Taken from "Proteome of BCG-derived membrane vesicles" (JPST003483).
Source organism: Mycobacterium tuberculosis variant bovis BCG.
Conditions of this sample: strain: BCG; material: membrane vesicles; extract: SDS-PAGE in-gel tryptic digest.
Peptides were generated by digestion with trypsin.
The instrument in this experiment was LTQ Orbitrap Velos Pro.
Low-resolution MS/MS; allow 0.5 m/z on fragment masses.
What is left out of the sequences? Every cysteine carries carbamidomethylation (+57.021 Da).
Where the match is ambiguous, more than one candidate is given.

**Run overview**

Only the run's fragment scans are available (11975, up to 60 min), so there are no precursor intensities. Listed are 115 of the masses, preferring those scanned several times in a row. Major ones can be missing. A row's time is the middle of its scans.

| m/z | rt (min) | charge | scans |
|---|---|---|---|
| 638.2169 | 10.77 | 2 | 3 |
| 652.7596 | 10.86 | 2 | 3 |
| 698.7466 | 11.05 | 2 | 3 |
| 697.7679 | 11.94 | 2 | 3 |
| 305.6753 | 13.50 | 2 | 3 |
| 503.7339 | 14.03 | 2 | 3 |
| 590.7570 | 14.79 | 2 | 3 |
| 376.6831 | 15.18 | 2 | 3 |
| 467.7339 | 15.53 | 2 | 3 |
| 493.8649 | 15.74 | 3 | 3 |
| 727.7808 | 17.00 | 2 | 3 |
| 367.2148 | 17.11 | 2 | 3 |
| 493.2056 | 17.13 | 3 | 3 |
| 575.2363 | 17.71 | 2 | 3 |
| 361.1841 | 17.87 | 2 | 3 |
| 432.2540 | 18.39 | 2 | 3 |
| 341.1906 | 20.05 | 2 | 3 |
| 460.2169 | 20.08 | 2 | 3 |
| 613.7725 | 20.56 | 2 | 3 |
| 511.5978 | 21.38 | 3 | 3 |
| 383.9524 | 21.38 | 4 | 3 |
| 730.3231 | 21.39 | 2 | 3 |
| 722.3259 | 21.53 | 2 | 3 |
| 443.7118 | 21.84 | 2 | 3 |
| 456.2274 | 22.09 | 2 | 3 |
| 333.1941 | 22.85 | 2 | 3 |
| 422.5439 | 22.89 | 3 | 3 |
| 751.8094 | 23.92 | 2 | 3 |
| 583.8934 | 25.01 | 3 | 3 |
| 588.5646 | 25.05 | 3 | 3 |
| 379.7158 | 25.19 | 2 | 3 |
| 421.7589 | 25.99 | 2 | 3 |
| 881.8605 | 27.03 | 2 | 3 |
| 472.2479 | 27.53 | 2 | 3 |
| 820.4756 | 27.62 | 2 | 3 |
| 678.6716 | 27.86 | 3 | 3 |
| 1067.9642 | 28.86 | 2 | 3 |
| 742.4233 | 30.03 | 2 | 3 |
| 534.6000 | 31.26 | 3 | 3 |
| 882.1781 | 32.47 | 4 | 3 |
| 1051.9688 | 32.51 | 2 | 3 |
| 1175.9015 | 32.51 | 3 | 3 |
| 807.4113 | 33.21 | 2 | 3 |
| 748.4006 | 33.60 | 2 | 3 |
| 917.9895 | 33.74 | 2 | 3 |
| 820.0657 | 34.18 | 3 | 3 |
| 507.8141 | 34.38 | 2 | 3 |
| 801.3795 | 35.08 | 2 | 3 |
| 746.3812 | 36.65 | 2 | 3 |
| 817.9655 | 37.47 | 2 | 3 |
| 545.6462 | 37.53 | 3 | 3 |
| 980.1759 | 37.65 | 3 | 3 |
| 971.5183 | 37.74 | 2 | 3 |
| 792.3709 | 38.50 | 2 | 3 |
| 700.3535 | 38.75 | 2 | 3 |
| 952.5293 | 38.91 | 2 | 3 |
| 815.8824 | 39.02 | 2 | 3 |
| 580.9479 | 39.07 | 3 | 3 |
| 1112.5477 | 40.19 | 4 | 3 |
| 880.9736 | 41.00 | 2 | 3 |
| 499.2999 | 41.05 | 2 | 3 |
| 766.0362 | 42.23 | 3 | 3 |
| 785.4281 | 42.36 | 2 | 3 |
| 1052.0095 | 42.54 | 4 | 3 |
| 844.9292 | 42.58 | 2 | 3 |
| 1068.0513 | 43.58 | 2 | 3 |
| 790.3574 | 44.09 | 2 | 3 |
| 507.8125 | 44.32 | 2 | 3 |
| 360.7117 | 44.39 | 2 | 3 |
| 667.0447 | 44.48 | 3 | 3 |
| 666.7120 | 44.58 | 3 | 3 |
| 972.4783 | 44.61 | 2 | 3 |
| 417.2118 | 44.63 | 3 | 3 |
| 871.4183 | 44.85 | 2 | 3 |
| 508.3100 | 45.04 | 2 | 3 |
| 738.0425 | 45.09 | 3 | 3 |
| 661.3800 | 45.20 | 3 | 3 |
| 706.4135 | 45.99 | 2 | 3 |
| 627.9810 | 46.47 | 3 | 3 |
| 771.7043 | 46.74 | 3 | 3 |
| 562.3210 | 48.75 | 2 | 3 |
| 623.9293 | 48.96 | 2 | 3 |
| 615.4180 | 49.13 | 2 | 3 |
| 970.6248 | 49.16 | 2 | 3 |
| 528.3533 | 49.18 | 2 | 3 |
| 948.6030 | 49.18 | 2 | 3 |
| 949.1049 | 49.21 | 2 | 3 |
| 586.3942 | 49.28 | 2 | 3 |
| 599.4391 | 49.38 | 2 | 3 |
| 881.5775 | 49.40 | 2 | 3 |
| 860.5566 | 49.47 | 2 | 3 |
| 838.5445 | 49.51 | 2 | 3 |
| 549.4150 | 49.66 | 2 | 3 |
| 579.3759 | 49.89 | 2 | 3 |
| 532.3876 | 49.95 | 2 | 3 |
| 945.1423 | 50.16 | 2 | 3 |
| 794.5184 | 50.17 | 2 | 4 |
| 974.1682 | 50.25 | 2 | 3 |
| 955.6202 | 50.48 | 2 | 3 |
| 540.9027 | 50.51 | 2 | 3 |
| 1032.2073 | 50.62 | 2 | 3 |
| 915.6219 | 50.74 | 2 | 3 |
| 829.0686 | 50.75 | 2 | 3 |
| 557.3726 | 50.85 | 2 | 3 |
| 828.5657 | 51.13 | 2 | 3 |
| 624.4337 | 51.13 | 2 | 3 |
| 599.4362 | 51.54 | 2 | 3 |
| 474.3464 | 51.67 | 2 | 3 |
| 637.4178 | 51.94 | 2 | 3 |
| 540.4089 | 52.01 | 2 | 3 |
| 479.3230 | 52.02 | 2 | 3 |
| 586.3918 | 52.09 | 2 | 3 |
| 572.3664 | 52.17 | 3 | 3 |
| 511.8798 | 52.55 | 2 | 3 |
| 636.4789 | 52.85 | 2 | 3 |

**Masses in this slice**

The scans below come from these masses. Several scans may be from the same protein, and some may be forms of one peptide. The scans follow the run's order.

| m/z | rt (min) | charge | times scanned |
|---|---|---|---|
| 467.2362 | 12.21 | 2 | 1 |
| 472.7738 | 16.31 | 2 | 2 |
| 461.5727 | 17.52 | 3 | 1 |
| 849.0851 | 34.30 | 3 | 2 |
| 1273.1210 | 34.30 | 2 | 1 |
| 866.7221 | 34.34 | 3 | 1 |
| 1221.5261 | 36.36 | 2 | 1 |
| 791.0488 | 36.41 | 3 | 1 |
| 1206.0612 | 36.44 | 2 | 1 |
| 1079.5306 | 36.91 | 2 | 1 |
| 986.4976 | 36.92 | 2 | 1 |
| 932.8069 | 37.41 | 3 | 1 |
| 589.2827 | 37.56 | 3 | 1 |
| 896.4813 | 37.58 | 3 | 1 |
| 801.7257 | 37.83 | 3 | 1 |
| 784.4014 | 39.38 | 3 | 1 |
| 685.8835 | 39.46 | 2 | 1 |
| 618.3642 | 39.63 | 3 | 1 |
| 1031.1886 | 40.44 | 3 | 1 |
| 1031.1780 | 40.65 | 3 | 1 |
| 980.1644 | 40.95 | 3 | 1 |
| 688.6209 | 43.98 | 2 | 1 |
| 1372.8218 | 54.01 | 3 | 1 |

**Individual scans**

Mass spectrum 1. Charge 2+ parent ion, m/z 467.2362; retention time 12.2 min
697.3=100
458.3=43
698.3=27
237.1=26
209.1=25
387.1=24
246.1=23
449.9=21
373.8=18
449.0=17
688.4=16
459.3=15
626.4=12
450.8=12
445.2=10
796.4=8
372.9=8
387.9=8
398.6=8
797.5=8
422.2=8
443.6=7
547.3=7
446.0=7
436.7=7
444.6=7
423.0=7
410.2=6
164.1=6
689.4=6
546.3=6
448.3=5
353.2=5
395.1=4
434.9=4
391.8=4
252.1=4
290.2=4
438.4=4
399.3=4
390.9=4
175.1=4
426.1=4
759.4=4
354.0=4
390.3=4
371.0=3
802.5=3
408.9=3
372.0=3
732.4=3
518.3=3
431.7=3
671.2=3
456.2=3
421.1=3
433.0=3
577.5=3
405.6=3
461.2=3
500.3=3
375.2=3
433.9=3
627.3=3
Peaks accounted for: {"697.3": "y6+", "458.3": "precursor-H2O++", "698.3": "y6+ M+1", "237.1": "b2+", "209.1": "a2+", "246.1": "y2+", "688.4": "b6+", "626.4": "y5+", "796.4": "y7+", "422.2": "b4+", "689.4": "b6+ M+1", "290.2": "b3-H2O+", "175.1": "y1+", "759.4": "b7+", "671.2": "b6-NH3+", "375.2": "y3+", "627.3": "y5+ M+1"}
Possible peptides:
  HVANHEAR - 0.99
Source protein: Mycothione reductase (mtr, P9WHH3)

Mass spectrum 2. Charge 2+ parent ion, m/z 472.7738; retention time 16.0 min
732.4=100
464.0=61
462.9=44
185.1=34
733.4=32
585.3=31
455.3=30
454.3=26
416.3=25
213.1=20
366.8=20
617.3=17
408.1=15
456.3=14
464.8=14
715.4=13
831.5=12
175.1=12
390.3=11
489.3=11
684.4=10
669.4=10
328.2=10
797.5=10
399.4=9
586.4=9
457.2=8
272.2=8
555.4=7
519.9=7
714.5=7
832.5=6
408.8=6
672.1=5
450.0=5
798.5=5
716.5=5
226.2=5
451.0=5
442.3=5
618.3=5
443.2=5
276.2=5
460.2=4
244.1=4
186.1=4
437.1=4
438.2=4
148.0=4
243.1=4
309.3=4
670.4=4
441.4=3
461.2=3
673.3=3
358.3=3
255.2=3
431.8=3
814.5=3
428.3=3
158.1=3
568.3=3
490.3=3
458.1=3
Peaks accounted for: {"732.4": "y6+", "464.0": "precursor-H2O++", "185.1": "a2+", "733.4": "y6+ M+1", "416.3": "y7++", "213.1": "b2+", "366.8": "y6++", "617.3": "y5+", "715.4": "y6-NH3+", "831.5": "y7+", "390.3": "y3+", "489.3": "y4+", "669.4": "b6+", "328.2": "b3+", "797.5": "b7+", "399.4": "b7++", "555.4": "b5+", "832.5": "y7+ M+1", "798.5": "b7+ M+1", "716.5": "y6-NH3+ M+1", "618.3": "y5+ M+1", "276.2": "y2+", "148.0": "y1+", "309.3": "y5++", "670.4": "b6+ M+1", "814.5": "y7-NH3+", "428.3": "a4+", "490.3": "y4+ M+1"}
Possible peptides:
  IVDKVNKE - 0.99
Source protein: Serine/threonine-protein kinase PknH (pknH, P9WI71)

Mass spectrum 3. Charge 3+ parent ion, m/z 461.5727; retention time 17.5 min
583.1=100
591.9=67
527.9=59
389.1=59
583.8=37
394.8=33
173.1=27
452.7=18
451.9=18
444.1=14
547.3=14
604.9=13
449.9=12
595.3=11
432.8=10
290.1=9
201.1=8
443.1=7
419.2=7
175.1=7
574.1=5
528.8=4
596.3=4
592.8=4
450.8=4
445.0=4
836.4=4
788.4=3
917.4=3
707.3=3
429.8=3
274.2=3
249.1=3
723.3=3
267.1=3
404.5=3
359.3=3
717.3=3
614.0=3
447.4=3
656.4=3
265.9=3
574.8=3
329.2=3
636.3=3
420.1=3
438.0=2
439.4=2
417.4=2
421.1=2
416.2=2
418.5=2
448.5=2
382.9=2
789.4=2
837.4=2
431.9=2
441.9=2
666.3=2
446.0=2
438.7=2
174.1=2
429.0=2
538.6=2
Peaks accounted for: {"591.9": "y10++", "527.9": "y9++", "394.8": "y7++", "173.1": "a2+", "547.3": "y4+ or b10++", "604.9": "b11++", "595.3": "b5+", "432.8": "y11+++", "290.1": "y2+", "201.1": "b2+", "419.2": "y3+", "175.1": "y1+", "596.3": "b5+ M+1", "836.4": "b8+", "788.4": "y7+", "917.4": "y8+", "723.3": "b7+", "359.3": "y6++", "717.3": "y6+", "329.2": "b3+", "420.1": "y3+ M+1", "789.4": "y7+ M+1", "837.4": "b8+ M+1", "666.3": "b6+"}
Possible peptides:
  SIQHEAGIKEDR - 0.99
Source protein: Delta(24)-sterol reductase (ERS094118_02711, A0AB33STA7)

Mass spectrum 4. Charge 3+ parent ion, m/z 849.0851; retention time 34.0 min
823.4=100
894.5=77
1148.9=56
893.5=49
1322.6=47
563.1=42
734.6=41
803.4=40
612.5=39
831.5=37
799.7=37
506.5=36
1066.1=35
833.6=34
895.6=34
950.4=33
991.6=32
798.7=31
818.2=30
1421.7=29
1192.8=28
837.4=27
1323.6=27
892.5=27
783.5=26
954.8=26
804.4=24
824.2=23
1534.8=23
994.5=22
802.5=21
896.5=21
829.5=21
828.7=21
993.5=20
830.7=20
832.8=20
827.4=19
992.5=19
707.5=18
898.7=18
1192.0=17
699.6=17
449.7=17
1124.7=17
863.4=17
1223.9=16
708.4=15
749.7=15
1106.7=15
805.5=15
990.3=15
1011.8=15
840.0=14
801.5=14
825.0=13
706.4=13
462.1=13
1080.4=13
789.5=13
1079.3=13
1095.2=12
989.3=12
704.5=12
Peaks accounted for: {"1148.9": "b22++", "1322.6": "y13+", "563.1": "b11++", "612.5": "b12++", "506.5": "b10++", "950.4": "y10+", "798.7": "b15++", "1421.7": "y14+", "1323.6": "y13+ M+1", "954.8": "b18++", "1534.8": "y15+", "827.4": "b8+", "898.7": "b9+", "1192.0": "b23++", "699.6": "b7+", "449.7": "b9++", "1124.7": "b11+", "863.4": "y9+", "1223.9": "b12+", "1106.7": "b11-H2O+", "1011.8": "b10+", "789.5": "b15-H2O++", "1079.3": "y11+ or y22-H2O++", "989.3": "b19-H2O++"}
Possible peptides:
  RITGSALQALLVDQESPQSDGESSG - 0.99
Source protein: Proteasome subunit alpha (prcA, P9WHU1)

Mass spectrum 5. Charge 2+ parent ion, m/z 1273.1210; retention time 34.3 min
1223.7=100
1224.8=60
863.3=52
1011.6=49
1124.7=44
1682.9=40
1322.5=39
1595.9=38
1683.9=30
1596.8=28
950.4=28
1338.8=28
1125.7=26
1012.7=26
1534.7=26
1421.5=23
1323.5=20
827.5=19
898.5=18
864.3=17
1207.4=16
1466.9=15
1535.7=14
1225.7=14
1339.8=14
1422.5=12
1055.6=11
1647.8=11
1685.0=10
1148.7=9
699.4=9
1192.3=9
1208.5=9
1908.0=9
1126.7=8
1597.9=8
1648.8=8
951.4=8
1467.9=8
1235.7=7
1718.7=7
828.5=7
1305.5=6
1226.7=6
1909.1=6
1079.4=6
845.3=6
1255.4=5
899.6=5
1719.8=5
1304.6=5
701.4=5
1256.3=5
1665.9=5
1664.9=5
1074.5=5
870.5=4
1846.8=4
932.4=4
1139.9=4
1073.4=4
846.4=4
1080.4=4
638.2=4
The same neutral mass as scan 4, in a different charge state and at about the same time. Recurring here: that scan's b12+, b22++, b23++, y9+, y10+, y13+, y14+ and y15+.
Peaks accounted for: {"1223.7": "b12+", "1224.8": "b12+ M+1", "863.3": "y9+", "1011.6": "b10+", "1124.7": "b11+", "1682.9": "b16+", "1322.5": "y13+", "1595.9": "b15+", "1683.9": "b16+ M+1", "1596.8": "b15+ M+1", "950.4": "y10+", "1338.8": "b13+", "1125.7": "b11+ M+1", "1012.7": "b10+ M+1", "1534.7": "y15+", "1421.5": "y14+", "1323.5": "y13+ M+1", "827.5": "b8+", "898.5": "b9+", "864.3": "y9+ M+1", "1207.4": "y12+", "1466.9": "b14+", "1535.7": "y15+ M+1", "1339.8": "b13+ M+1", "1422.5": "y14+ M+1", "1055.6": "b20++", "1647.8": "y16+", "1148.7": "b22++", "699.4": "b7+", "1192.3": "b23++", "1208.5": "y12+ M+1", "1908.0": "b18+", "1648.8": "y16+ M+1", "951.4": "y10+ M+1", "1467.9": "b14+ M+1", "1235.7": "b24++", "1718.7": "y17+", "828.5": "b8+ M+1", "1305.5": "y13-NH3+", "1909.1": "b18+ M+1", "1079.4": "y11+", "845.3": "y9-H2O+", "899.6": "b9+ M+1", "1719.8": "y17+ M+1", "1304.6": "y13-H2O+", "1664.9": "b16-H2O+", "870.5": "a9+", "1846.8": "y18+", "932.4": "y10-H2O+", "1080.4": "y11+ M+1", "638.2": "y7+"}
Possible peptides:
  RITGSALQALLVDQESPQSDGESSG - 0.99
Source protein: Proteasome subunit alpha (prcA, P9WHU1)

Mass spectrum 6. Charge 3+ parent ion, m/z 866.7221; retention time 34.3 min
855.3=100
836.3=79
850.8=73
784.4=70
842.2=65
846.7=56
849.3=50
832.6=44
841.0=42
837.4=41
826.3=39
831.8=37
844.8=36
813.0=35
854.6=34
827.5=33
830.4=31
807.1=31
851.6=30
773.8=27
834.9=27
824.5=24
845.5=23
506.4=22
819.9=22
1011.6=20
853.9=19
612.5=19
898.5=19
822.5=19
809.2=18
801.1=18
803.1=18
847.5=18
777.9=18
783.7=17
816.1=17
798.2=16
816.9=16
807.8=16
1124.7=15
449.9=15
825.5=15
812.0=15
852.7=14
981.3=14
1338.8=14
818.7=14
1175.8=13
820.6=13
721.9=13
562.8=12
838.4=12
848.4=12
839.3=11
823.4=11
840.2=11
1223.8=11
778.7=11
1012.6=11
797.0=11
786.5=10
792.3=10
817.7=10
Peaks accounted for: {"842.2": "b16++", "506.4": "b10++", "1011.6": "b10+", "612.5": "b12++", "898.5": "b9+", "1124.7": "b11+", "449.9": "b9++", "1338.8": "b13+", "562.8": "b11++", "1223.8": "b12+", "1012.6": "b10+ M+1"}
Possible peptides:
  RITGSALQALLVDQESPQSDGESSG plus an iron(III) ion in place of three protons (+52.911 Da), site not determined - 0.40
Source protein: Proteasome subunit alpha (prcA, P9WHU1), if the peptide is right

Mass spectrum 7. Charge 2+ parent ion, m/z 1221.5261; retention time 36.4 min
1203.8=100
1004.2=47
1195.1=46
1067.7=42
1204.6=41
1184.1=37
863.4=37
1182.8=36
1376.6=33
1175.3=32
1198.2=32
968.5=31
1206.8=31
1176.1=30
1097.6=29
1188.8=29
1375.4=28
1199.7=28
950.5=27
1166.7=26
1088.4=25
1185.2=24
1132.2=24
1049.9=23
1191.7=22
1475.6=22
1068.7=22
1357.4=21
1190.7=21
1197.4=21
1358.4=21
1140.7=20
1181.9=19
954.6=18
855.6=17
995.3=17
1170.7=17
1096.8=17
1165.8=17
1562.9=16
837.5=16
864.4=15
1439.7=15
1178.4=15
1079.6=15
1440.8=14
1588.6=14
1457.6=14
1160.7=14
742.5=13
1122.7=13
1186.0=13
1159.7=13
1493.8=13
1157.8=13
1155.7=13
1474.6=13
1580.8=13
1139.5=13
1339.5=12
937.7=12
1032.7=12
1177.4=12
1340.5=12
Peaks accounted for: {"1067.7": "b11+", "863.4": "y9+", "1182.8": "b12+", "968.5": "b10+", "1375.4": "y13+", "950.5": "y10+ or b10-H2O+", "1132.2": "y11+", "1475.6": "b14-NH3+", "1068.7": "b11+ M+1", "1357.4": "y13-H2O+", "1358.4": "y13-H2O+ M+1", "855.6": "b9+", "837.5": "b9-H2O+", "864.4": "y9+ M+1", "742.5": "b8+", "1474.6": "b14-H2O+ or y14+"}
Possible peptides:
  ITGSALQALLVDQESPQSDGESSG plus an iron(III) ion in place of three protons (+52.911 Da), site not determined - 0.40
Source protein: Proteasome subunit alpha (prcA, P9WHU1), if the peptide is right

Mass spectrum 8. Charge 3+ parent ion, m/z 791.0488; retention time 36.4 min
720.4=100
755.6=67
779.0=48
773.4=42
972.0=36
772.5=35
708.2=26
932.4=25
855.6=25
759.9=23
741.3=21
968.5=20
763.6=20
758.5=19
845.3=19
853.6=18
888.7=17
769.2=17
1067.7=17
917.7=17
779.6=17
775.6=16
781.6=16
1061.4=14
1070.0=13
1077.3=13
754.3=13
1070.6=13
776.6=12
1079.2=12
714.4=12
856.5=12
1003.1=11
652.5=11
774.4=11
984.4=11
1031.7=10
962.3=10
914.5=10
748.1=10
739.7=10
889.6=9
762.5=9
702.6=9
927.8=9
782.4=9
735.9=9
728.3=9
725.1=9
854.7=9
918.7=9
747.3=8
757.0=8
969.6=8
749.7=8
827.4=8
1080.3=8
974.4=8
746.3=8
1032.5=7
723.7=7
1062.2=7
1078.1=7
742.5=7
Peaks accounted for: {"720.4": "b14++", "932.4": "y10+", "968.5": "b10+", "845.3": "y9+", "1067.7": "b11+", "1061.4": "y11+", "1070.6": "b21++", "969.6": "b10+ M+1", "1062.2": "y11+ M+1"}
Possible peptides:
  ITGSALQALLVDQESPQSDGES(-18.01)SG - 0.15
  ITGSALQALLVDQESPQSDGESS(-18.01)G - 0.15
Source protein: Proteasome subunit alpha (prcA, P9WHU1), if the peptide is right

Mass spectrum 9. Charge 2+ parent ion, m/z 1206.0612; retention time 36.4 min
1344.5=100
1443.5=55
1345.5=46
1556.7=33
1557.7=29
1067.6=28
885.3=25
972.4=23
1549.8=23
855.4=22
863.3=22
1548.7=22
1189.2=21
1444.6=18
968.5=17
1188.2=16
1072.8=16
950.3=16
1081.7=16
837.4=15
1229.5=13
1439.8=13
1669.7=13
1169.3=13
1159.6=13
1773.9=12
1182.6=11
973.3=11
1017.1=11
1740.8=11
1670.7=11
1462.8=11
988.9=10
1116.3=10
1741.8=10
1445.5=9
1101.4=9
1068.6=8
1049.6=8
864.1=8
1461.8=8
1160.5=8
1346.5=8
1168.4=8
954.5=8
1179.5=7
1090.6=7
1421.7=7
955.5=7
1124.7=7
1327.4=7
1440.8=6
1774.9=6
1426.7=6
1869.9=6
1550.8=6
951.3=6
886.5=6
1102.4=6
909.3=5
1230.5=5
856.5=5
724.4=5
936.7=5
Peaks accounted for: -
Possible peptides: no confident match

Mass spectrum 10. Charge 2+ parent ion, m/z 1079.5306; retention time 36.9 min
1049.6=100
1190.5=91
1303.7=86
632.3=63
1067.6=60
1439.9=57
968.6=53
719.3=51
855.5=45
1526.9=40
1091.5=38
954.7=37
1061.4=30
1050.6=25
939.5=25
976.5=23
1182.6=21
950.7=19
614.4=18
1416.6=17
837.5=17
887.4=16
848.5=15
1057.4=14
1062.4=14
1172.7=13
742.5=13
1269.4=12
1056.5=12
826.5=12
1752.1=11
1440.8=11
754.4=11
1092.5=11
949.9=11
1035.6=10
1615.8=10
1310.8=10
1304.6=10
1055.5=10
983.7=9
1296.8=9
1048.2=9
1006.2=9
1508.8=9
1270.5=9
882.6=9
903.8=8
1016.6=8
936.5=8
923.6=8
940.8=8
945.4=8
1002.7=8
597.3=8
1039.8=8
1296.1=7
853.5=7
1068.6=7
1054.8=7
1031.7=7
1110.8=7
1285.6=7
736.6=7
Peaks accounted for: {"1049.6": "b11-H2O+", "1190.5": "y11+", "1303.7": "y12+", "632.3": "y6+", "1067.6": "b11+", "1439.9": "b14+", "968.6": "b10+", "719.3": "y7+", "855.5": "b9+", "1526.9": "b15+", "1091.5": "y10+", "1050.6": "b11-H2O+ M+1", "976.5": "y9+", "1182.6": "b12+", "950.7": "b10-H2O+", "1416.6": "y13+", "837.5": "b9-H2O+", "848.5": "y8+", "742.5": "b8+", "1752.1": "b17+", "1440.8": "b14+ M+1", "1092.5": "y10+ M+1", "1615.8": "y15+", "1310.8": "b13+", "1304.6": "y12+ M+1", "1508.8": "b15-H2O+", "1039.8": "a11+", "1068.6": "b11+ M+1", "1285.6": "y12-H2O+"}
Possible peptides:
  ITGSALQALLVDQESPQSDGE - 0.99
Source protein: Proteasome subunit alpha (prcA, P9WHU1)

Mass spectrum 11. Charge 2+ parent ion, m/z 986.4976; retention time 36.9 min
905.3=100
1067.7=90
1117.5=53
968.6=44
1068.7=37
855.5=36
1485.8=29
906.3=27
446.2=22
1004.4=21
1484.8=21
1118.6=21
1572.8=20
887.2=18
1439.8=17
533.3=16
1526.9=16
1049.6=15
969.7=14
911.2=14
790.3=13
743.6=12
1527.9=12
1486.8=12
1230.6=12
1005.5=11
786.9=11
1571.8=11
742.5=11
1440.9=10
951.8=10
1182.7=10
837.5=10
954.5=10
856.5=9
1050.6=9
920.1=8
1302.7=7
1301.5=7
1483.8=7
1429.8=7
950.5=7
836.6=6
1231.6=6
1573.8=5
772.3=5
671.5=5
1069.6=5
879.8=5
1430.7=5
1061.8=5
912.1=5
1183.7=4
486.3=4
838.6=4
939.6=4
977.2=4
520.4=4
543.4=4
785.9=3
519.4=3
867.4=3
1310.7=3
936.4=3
Compared with scan 10, the neutral mass is about 186.07 Da lighter. The peaks in common include scan 10's b8+, b9+, b10+, b11+, b12+, b13+, b14+ and b15+. Shifted by that mass: scan 10's y6+ to 446.2 (y4+ here), y7+ to 533.3 (y5+ here), y9+ to 790.3 (y7+ here), y10+ to 905.3 (y8+ here), y11+ to 1004.4 (y9+ here).
Peaks accounted for: {"905.3": "y8+", "1067.7": "b11+", "1117.5": "y10+", "968.6": "b10+", "1068.7": "b11+ M+1", "855.5": "b9+", "906.3": "y8+ M+1", "446.2": "y4+", "1004.4": "y9+", "1118.6": "y10+ M+1", "1439.8": "b14+", "533.3": "y5+", "1526.9": "b15+", "1049.6": "b11-H2O+", "969.7": "b10+ M+1", "790.3": "y7+", "1527.9": "b15+ M+1", "1230.6": "y11+", "1005.5": "y9+ M+1", "742.5": "b8+", "1440.9": "b14+ M+1", "1182.7": "b12+", "837.5": "b9-H2O+", "856.5": "b9+ M+1", "1429.8": "y13+", "950.5": "b10-H2O+", "1231.6": "y11+ M+1", "772.3": "y7-H2O+", "671.5": "b7+", "1430.7": "y13+ M+1", "1183.7": "b12+ M+1", "543.4": "b6+", "1310.7": "b13+"}
Possible peptides:
  ITGSALQALLVDQESPQSD - 0.99
Source protein: Proteasome subunit alpha (prcA, P9WHU1)

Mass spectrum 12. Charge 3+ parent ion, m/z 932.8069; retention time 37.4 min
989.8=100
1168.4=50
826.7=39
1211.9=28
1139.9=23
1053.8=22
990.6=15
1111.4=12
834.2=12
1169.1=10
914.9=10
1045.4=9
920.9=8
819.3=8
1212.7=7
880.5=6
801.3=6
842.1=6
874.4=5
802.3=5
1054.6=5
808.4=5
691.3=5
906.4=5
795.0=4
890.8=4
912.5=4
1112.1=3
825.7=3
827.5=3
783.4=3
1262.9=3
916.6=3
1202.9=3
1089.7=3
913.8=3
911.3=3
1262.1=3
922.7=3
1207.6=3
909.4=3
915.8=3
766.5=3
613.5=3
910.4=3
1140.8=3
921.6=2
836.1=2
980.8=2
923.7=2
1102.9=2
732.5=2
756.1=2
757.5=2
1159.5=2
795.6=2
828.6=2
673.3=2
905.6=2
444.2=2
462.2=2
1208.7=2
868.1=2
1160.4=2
Peaks accounted for: {"989.8": "y19++", "1168.4": "y23++", "1211.9": "y24++", "1139.9": "y22++", "1053.8": "y20++", "1111.4": "y21++", "834.2": "y16++", "819.3": "b9+", "801.3": "b9-H2O+", "691.3": "b8+", "890.8": "y17++", "613.5": "y5+", "756.1": "y14++", "673.3": "b8-H2O+", "462.2": "b5+"}
Possible peptides:
  SADTSGGDQPTLGVASLEVAVLDANRPR - 0.90
Source protein: Proteasome subunit alpha (prcA, P9WHU1)

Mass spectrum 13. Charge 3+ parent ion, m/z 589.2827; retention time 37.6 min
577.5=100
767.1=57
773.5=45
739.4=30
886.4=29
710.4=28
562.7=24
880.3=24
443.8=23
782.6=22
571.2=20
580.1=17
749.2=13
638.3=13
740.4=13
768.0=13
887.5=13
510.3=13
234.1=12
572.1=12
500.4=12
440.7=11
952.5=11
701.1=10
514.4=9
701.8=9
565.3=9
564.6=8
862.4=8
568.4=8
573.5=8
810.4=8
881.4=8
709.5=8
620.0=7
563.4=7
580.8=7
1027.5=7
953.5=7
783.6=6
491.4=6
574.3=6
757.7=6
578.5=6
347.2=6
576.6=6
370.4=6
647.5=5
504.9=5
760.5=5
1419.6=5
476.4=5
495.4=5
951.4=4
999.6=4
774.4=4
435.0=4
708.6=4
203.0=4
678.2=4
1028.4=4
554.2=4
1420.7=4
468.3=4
Peaks accounted for: {"767.1": "b14++ or b8+", "773.5": "y14-H2O++", "739.4": "y6+", "886.4": "y7+", "710.4": "b13++ or y12++", "880.3": "b9+", "443.8": "y7++", "782.6": "y14++", "749.2": "b8-H2O+", "638.3": "y5+", "740.4": "y6+ M+1", "887.5": "y7+ M+1", "510.3": "y4+", "234.1": "y2+", "500.4": "y8++", "440.7": "b9++", "514.4": "b10++", "564.6": "b11++", "862.4": "b9-H2O+", "810.4": "b15++", "881.4": "b9+ M+1", "1027.5": "b10+", "491.4": "y8-H2O++", "370.4": "y6++", "999.6": "y8+", "203.0": "b2+", "1028.4": "b10+ M+1"}
Possible peptides:
  SDGSGDTFLFTQYLSK - 0.99
Source protein: Phosphate-binding protein PstS 1 (pstS1, P9WGU1)

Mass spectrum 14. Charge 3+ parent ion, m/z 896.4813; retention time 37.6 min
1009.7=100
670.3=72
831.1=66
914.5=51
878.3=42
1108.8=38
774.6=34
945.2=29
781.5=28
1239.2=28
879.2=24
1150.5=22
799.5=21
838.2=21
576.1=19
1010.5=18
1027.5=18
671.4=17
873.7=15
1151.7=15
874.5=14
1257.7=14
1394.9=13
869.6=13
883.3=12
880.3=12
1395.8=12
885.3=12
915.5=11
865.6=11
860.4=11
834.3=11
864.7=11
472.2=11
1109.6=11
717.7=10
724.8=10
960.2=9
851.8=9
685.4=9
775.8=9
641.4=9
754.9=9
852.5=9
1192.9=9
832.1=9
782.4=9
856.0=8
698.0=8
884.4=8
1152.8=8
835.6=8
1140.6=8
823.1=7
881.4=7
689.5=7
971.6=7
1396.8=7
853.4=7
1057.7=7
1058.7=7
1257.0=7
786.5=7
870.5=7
Peaks accounted for: {"1009.7": "b19++", "670.3": "y6+", "831.1": "b16++", "914.5": "y8+", "1108.8": "b21++", "774.6": "b15++", "945.2": "b18++", "781.5": "y7-H2O+", "799.5": "y7+", "1027.5": "y9+", "671.4": "y6+ M+1", "915.5": "y8+ M+1", "472.2": "y4+", "717.7": "b14++", "1192.9": "b23++", "782.4": "y7-H2O+ M+1", "1140.6": "y10+", "1257.0": "b24++"}
Possible peptides:
  FDAAVVAVHPDQALLLLDEPTPAER - 0.90
Source protein: FAD-dependent oxidoreductase (DSJ38_00995, A0AB73YCI6)

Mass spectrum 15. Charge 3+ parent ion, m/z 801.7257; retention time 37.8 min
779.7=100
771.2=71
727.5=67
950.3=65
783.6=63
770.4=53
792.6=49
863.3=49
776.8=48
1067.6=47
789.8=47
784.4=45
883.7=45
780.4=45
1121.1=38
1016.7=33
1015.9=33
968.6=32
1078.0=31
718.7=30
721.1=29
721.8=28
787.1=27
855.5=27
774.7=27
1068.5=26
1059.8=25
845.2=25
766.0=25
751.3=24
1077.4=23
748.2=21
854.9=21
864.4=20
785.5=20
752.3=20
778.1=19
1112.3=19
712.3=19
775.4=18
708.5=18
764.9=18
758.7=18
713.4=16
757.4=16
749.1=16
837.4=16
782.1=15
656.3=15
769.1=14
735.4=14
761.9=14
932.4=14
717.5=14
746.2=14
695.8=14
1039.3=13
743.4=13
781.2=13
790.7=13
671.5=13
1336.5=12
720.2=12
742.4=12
Peaks accounted for: {"771.2": "b15++", "727.5": "b14++", "950.3": "y10+", "863.3": "y9+", "1067.6": "b11+", "883.7": "b17++", "1121.1": "b22++", "968.6": "b10+", "1078.0": "b21++", "855.5": "b9+", "1068.5": "b11+ M+1", "864.4": "y9+ M+1", "837.4": "b9-H2O+", "656.3": "b13++", "932.4": "y10-H2O+", "1336.5": "y13+", "742.4": "b8+"}
Possible peptides:
  ITGSALQALLVDQE(+14.02)SPQSDGESSG - 0.35
  ITGSALQALLVD(+14.02)QESPQSDGESSG - 0.05
Source protein: Proteasome subunit alpha (prcA, P9WHU1), if the peptide is right

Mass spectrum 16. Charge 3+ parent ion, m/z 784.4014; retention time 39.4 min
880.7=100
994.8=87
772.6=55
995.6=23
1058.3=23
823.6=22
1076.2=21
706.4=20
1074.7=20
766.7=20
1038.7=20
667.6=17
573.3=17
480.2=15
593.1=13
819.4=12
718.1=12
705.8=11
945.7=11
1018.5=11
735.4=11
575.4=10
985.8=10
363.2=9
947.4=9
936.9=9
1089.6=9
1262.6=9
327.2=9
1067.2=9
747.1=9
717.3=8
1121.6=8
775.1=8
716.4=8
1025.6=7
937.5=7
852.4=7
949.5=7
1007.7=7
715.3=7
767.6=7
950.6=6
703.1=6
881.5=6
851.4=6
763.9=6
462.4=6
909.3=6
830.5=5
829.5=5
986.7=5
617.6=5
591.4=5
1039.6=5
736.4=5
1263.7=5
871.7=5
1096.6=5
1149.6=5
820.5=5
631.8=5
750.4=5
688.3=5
Peaks accounted for: {"880.7": "b18++ or y16-H2O++", "994.8": "b20++", "823.6": "b17++ or y15-H2O++", "1076.2": "y21++", "706.4": "y6+", "1038.7": "b21++", "667.6": "b14++", "573.3": "y5-H2O+", "819.4": "y7+", "945.7": "b19++", "1018.5": "y9+", "575.4": "b12++", "363.2": "y3+", "947.4": "y8+", "1089.6": "y10+", "1262.6": "b13+", "1067.2": "y21-H2O++", "1025.6": "y20++", "851.4": "b9+", "462.4": "y4+", "591.4": "y5+", "1263.7": "b13+ M+1", "1149.6": "b12+", "820.5": "y7+ M+1", "631.8": "b13++"}
Possible peptides:
  TVTGGSANYVQAIAAQLDEVSTR - 0.99
Source protein: FAD-dependent oxidoreductase (DSJ38_00995, A0AB73YCI6)

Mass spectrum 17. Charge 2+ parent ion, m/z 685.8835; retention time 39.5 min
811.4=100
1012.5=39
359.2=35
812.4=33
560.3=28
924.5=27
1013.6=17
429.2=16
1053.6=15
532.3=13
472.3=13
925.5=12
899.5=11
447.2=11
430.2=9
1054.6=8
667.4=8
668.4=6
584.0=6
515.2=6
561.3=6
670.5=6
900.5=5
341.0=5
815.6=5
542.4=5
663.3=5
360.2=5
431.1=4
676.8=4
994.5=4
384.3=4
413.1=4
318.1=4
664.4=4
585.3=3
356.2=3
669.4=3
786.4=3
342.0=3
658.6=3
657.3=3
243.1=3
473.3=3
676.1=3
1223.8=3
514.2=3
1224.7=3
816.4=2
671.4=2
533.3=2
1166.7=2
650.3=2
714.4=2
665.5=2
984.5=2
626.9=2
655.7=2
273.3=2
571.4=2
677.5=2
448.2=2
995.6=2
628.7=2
Peaks accounted for: {"811.4": "y7+", "1012.5": "b9+", "359.2": "y3+", "812.4": "y7+ M+1", "560.3": "b5+", "924.5": "y8+", "1013.6": "b9+ M+1", "429.2": "b4-H2O+", "1053.6": "y9+", "532.3": "a5+", "472.3": "y4+", "925.5": "y8+ M+1", "899.5": "b8+", "447.2": "b4+", "1054.6": "y9+ M+1", "584.0": "y10++", "561.3": "b5+ M+1", "900.5": "b8+ M+1", "542.4": "b5-H2O+", "360.2": "y3+ M+1", "676.8": "precursor-H2O++", "994.5": "b9-H2O+", "318.1": "b3+", "585.3": "y5+", "786.4": "b7+", "657.3": "b6+", "473.3": "y4+ M+1", "1223.8": "y11+", "1166.7": "y10+", "714.4": "y6+", "448.2": "b4+ M+1", "995.6": "b9-H2O+ M+1"}
Possible peptides:
  FGLELPELLPDK - 0.99
Source protein: Multifunctional 2-oxoglutarate metabolism enzyme (kgd, P9WIS5)

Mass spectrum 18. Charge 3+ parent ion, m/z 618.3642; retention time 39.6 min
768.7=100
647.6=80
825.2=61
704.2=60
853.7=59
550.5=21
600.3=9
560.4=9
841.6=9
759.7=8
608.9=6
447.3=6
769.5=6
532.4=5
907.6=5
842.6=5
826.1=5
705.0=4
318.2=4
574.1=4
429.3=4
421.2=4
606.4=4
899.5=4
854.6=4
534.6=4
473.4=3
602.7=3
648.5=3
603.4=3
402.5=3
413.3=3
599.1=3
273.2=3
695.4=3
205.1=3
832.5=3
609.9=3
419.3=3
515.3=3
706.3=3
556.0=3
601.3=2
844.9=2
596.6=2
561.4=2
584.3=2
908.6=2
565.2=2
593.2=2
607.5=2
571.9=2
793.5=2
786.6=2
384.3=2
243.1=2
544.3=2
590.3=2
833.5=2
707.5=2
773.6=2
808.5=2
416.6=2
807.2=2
Relative to scan 17, this peptide measures about 482.32 Da heavier. The peaks in common include that scan's b3+, b4+, b5+ and b8+. Shifted by that mass, divided by the ion's charge: that scan's y3+ to 841.6 (y8+ here), y10++ to 825.2 (y15++ here).
Peaks accounted for: {"768.7": "y14++", "647.6": "y12++", "825.2": "y15++", "704.2": "y13++", "853.7": "y16++", "550.5": "y15+++", "560.4": "b5+", "841.6": "y8+", "447.3": "b4+", "842.6": "y8+ M+1", "318.2": "b3+", "429.3": "b4-H2O+", "899.5": "b8+", "534.6": "y10++", "205.1": "b2+", "561.4": "b5+ M+1"}
Possible peptides:
  FGLELPELLPDKLAGIK - 0.99
Source protein: Multifunctional 2-oxoglutarate metabolism enzyme (kgd, P9WIS5)

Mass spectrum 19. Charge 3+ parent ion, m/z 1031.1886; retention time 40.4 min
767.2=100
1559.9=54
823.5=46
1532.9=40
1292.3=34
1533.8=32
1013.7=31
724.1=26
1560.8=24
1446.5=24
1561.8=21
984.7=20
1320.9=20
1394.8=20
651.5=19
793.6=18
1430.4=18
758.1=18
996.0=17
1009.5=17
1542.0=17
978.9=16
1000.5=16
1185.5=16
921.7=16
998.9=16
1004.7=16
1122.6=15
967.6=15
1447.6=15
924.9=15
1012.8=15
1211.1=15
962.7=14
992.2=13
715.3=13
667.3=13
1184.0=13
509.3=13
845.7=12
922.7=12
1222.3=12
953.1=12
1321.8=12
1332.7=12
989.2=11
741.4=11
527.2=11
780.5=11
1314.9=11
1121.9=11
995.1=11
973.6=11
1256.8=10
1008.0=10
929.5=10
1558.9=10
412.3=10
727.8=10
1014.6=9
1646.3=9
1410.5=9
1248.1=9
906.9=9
Peaks accounted for: {"767.2": "y16++", "1559.9": "b16+", "823.5": "y17++", "1532.9": "y16+", "1292.3": "b27++", "1533.8": "y16+ M+1", "1560.8": "b16+ M+1", "1320.9": "y14+ or b28++", "651.5": "y7+", "793.6": "y9+", "921.7": "y10+", "1184.0": "y24++", "509.3": "y5+", "922.7": "y10+ M+1", "1332.7": "y27++", "780.5": "b16++", "1121.9": "y12+", "1256.8": "b26++"}
Possible peptides:
  GLGEAQLGNSSGN(+0.98)FLLPDAQSIQAAAAGFASK - 0.50
  GLGEAQLGN(+0.98)SSGNFLLPDAQSIQAAAAGFASK - 0.20
  GLGEAQ(+0.98)LGNSSGNFLLPDAQSIQAAAAGFASK - 0.10
Source protein: Phosphate-binding protein PstS 1 (pstS1, P9WGU1)

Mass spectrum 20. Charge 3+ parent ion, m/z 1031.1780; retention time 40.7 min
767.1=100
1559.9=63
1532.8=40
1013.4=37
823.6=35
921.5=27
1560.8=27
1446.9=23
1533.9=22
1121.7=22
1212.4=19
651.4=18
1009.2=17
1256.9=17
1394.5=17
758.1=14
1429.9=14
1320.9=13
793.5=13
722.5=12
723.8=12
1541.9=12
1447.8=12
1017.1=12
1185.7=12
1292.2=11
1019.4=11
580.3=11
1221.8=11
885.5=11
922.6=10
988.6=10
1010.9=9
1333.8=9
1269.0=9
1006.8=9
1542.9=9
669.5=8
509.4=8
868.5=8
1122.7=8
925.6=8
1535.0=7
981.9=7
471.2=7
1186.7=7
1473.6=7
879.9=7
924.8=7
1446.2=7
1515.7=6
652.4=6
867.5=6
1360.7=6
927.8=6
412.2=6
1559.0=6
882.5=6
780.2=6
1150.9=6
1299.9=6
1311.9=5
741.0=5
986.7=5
Peaks accounted for: {"767.1": "y16++", "1559.9": "b16+", "1532.8": "y16+", "823.6": "y17++", "921.5": "y10+", "1560.8": "b16+ M+1", "1446.9": "b15+", "1533.9": "y16+ M+1", "1121.7": "y12+", "1212.4": "y25++ or b25-H2O++", "651.4": "y7+", "1256.9": "b26++", "1394.5": "b29++", "758.1": "y16-H2O++", "1429.9": "b30++", "1320.9": "y14+ or b28++", "793.5": "y9+", "722.5": "y8+", "1541.9": "b16-H2O+", "1447.8": "b15+ M+1", "1185.7": "b24++", "1292.2": "b27++", "580.3": "y6+", "922.6": "y10+ M+1", "1333.8": "b14+", "1269.0": "y26++", "1542.9": "b16-H2O+ M+1", "669.5": "b7+", "509.4": "y5+", "1122.7": "y12+ M+1", "1473.6": "b31++", "927.8": "b10+", "1311.9": "b28-H2O++"}
Possible peptides:
  GLGEAQLGNSSGN(+0.98)FLLPDAQSIQAAAAGFASK - 0.70
  GLGEAQLGN(+0.98)SSGNFLLPDAQSIQAAAAGFASK - 0.25
Source protein: Phosphate-binding protein PstS 1 (pstS1, P9WGU1)

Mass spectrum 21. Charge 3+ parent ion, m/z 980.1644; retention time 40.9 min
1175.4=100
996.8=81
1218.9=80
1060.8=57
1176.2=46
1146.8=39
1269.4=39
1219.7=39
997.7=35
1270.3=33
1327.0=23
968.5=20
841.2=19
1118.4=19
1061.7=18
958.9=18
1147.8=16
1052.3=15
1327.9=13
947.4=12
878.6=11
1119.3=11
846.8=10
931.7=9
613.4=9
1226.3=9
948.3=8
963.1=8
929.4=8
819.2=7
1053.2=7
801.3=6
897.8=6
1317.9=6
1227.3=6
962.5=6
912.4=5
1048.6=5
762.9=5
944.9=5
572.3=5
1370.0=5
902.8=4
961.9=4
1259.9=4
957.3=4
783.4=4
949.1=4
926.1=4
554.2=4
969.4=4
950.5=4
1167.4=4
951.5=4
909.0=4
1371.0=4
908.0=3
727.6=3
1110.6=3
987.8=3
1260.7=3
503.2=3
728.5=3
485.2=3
Peaks accounted for: {"1175.4": "y23++", "996.8": "y19++", "1218.9": "y24++", "1060.8": "y20++", "1146.8": "y22++", "1269.4": "y25++", "1327.0": "y26++", "841.2": "y16++", "1118.4": "y21++", "947.4": "b11+", "846.8": "y25+++", "613.4": "y5+", "929.4": "b11-H2O+", "819.2": "b10+", "801.3": "b10-H2O+", "897.8": "y17++", "1110.6": "y10+", "503.2": "b6+", "485.2": "b6-H2O+"}
Possible peptides:
  AGSADTSGGDQPTLGVASLE(+14.02)VAVLDANRPR - 0.35
  AGSADTSGGDQPTLGVASLEVAVLD(+14.02)ANRPR - 0.35
  AGSADTSGGDQPTLGVASLEVAVLDANR(+14.02)PR - 0.05
Source protein: Proteasome subunit alpha (prcA, P9WHU1), if the peptide is right

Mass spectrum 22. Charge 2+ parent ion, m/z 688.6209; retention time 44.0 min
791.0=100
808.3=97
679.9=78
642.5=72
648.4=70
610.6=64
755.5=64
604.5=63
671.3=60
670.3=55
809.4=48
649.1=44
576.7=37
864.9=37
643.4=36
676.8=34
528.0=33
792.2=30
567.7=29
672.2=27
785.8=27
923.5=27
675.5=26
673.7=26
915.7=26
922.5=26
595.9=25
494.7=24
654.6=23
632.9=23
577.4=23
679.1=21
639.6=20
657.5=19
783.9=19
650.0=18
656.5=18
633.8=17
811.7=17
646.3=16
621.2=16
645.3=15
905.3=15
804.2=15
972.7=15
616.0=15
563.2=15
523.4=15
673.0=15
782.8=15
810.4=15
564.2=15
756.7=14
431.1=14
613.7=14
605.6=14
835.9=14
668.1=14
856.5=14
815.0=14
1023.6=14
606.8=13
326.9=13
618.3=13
Peaks accounted for: -
Possible peptides: no reliable match

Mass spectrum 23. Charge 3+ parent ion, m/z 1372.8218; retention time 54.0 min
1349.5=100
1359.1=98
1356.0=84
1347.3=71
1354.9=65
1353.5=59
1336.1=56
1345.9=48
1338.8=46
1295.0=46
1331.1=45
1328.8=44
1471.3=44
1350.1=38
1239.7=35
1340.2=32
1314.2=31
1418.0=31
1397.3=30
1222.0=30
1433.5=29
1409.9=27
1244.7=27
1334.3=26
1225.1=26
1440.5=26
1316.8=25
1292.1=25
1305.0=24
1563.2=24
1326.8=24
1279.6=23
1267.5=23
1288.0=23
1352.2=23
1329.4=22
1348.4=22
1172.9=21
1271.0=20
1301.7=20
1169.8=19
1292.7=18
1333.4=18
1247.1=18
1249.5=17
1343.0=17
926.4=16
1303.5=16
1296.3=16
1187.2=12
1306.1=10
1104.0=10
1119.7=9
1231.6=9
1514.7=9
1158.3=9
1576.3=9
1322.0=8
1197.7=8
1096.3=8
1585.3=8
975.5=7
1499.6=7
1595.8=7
Peaks accounted for: -
Possible peptides: no reliable match

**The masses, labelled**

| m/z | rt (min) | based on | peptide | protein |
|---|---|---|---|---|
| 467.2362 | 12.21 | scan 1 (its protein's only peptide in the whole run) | HVANHEAR | mtr (rests on one peptide) |
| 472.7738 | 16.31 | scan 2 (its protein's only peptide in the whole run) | IVDKVNKE | pknH (rests on one peptide) |
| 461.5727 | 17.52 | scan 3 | SIQHEAGIKEDR | Delta(24)-sterol reductase (A0AB33STA7) |
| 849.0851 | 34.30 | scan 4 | RITGSALQALLVDQESPQSDGESSG | prcA |
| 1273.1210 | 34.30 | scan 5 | RITGSALQALLVDQESPQSDGESSG | prcA |
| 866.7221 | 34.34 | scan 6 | RITGSALQALLVDQESPQSDGESSG, carrying an iron(III) ion in place of three protons (+52.911 Da) at an undetermined site (only a guess) | prcA, if the peptide is right |
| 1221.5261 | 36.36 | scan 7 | ITGSALQALLVDQESPQSDGESSG + an iron(III) ion in place of three protons (+52.911 Da) (site open) (only a guess) | prcA, if the peptide is right |
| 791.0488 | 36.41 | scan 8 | ITGSALQALLVDQESPQSDGES(-18.01)SG (only a guess) | prcA, if the peptide is right |
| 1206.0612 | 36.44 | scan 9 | not assigned | - |
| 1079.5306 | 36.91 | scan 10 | ITGSALQALLVDQESPQSDGE | prcA |
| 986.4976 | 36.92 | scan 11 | ITGSALQALLVDQESPQSD | prcA |
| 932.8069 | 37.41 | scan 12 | SADTSGGDQPTLGVASLEVAVLDANRPR | prcA |
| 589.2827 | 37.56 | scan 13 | SDGSGDTFLFTQYLSK | pstS1 |
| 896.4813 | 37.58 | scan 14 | FDAAVVAVHPDQALLLLDEPTPAER | FAD-dependent oxidoreductase (A0AB73YCI6) |
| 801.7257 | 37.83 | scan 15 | ITGSALQALLVDQE(+14.02)SPQSDGESSG (only a guess) | prcA, if the peptide is right |
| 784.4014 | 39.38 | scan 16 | TVTGGSANYVQAIAAQLDEVSTR | FAD-dependent oxidoreductase (A0AB73YCI6) |
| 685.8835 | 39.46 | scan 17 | FGLELPELLPDK | kgd |
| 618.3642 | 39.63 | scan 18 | FGLELPELLPDKLAGIK | kgd |
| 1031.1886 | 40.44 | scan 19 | GLGEAQLGNSSGN(+0.98)FLLPDAQSIQAAAAGFASK (site uncertain) | pstS1 |
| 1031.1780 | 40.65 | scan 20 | GLGEAQLGNSSGN(+0.98)FLLPDAQSIQAAAAGFASK (site uncertain) | pstS1 |
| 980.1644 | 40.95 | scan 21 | AGSADTSGGDQPTLGVASLE(+14.02)VAVLDANRPR (only a guess) | prcA, if the peptide is right |
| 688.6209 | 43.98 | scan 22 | not assigned | - |
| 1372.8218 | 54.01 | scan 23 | not assigned | - |

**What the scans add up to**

- Scans 4, 5, 10, 11 and 12: 4 peptides of Proteasome subunit alpha (prcA, P9WHU1). These scans cover residues 192-219 and 224-248 of its 248 residues. Scans 6, 7, 8, 15 and 21 may belong here too.
- Scans 13, 19 and 20: 2 peptides of Phosphate-binding protein PstS 1 (pstS1, P9WGU1). These scans cover residues 186-201 and 260-291 of its 374 residues.
- Scans 14 and 16: 2 peptides of FAD-dependent oxidoreductase (DSJ38_00995, A0AB73YCI6). These scans cover residues 220-242 and 267-291 of its 439 residues.
- Scans 17 and 18: 2 peptides of Multifunctional 2-oxoglutarate metabolism enzyme (kgd, P9WIS5). These scans cover residues 1184-1200 of its 1231 residues.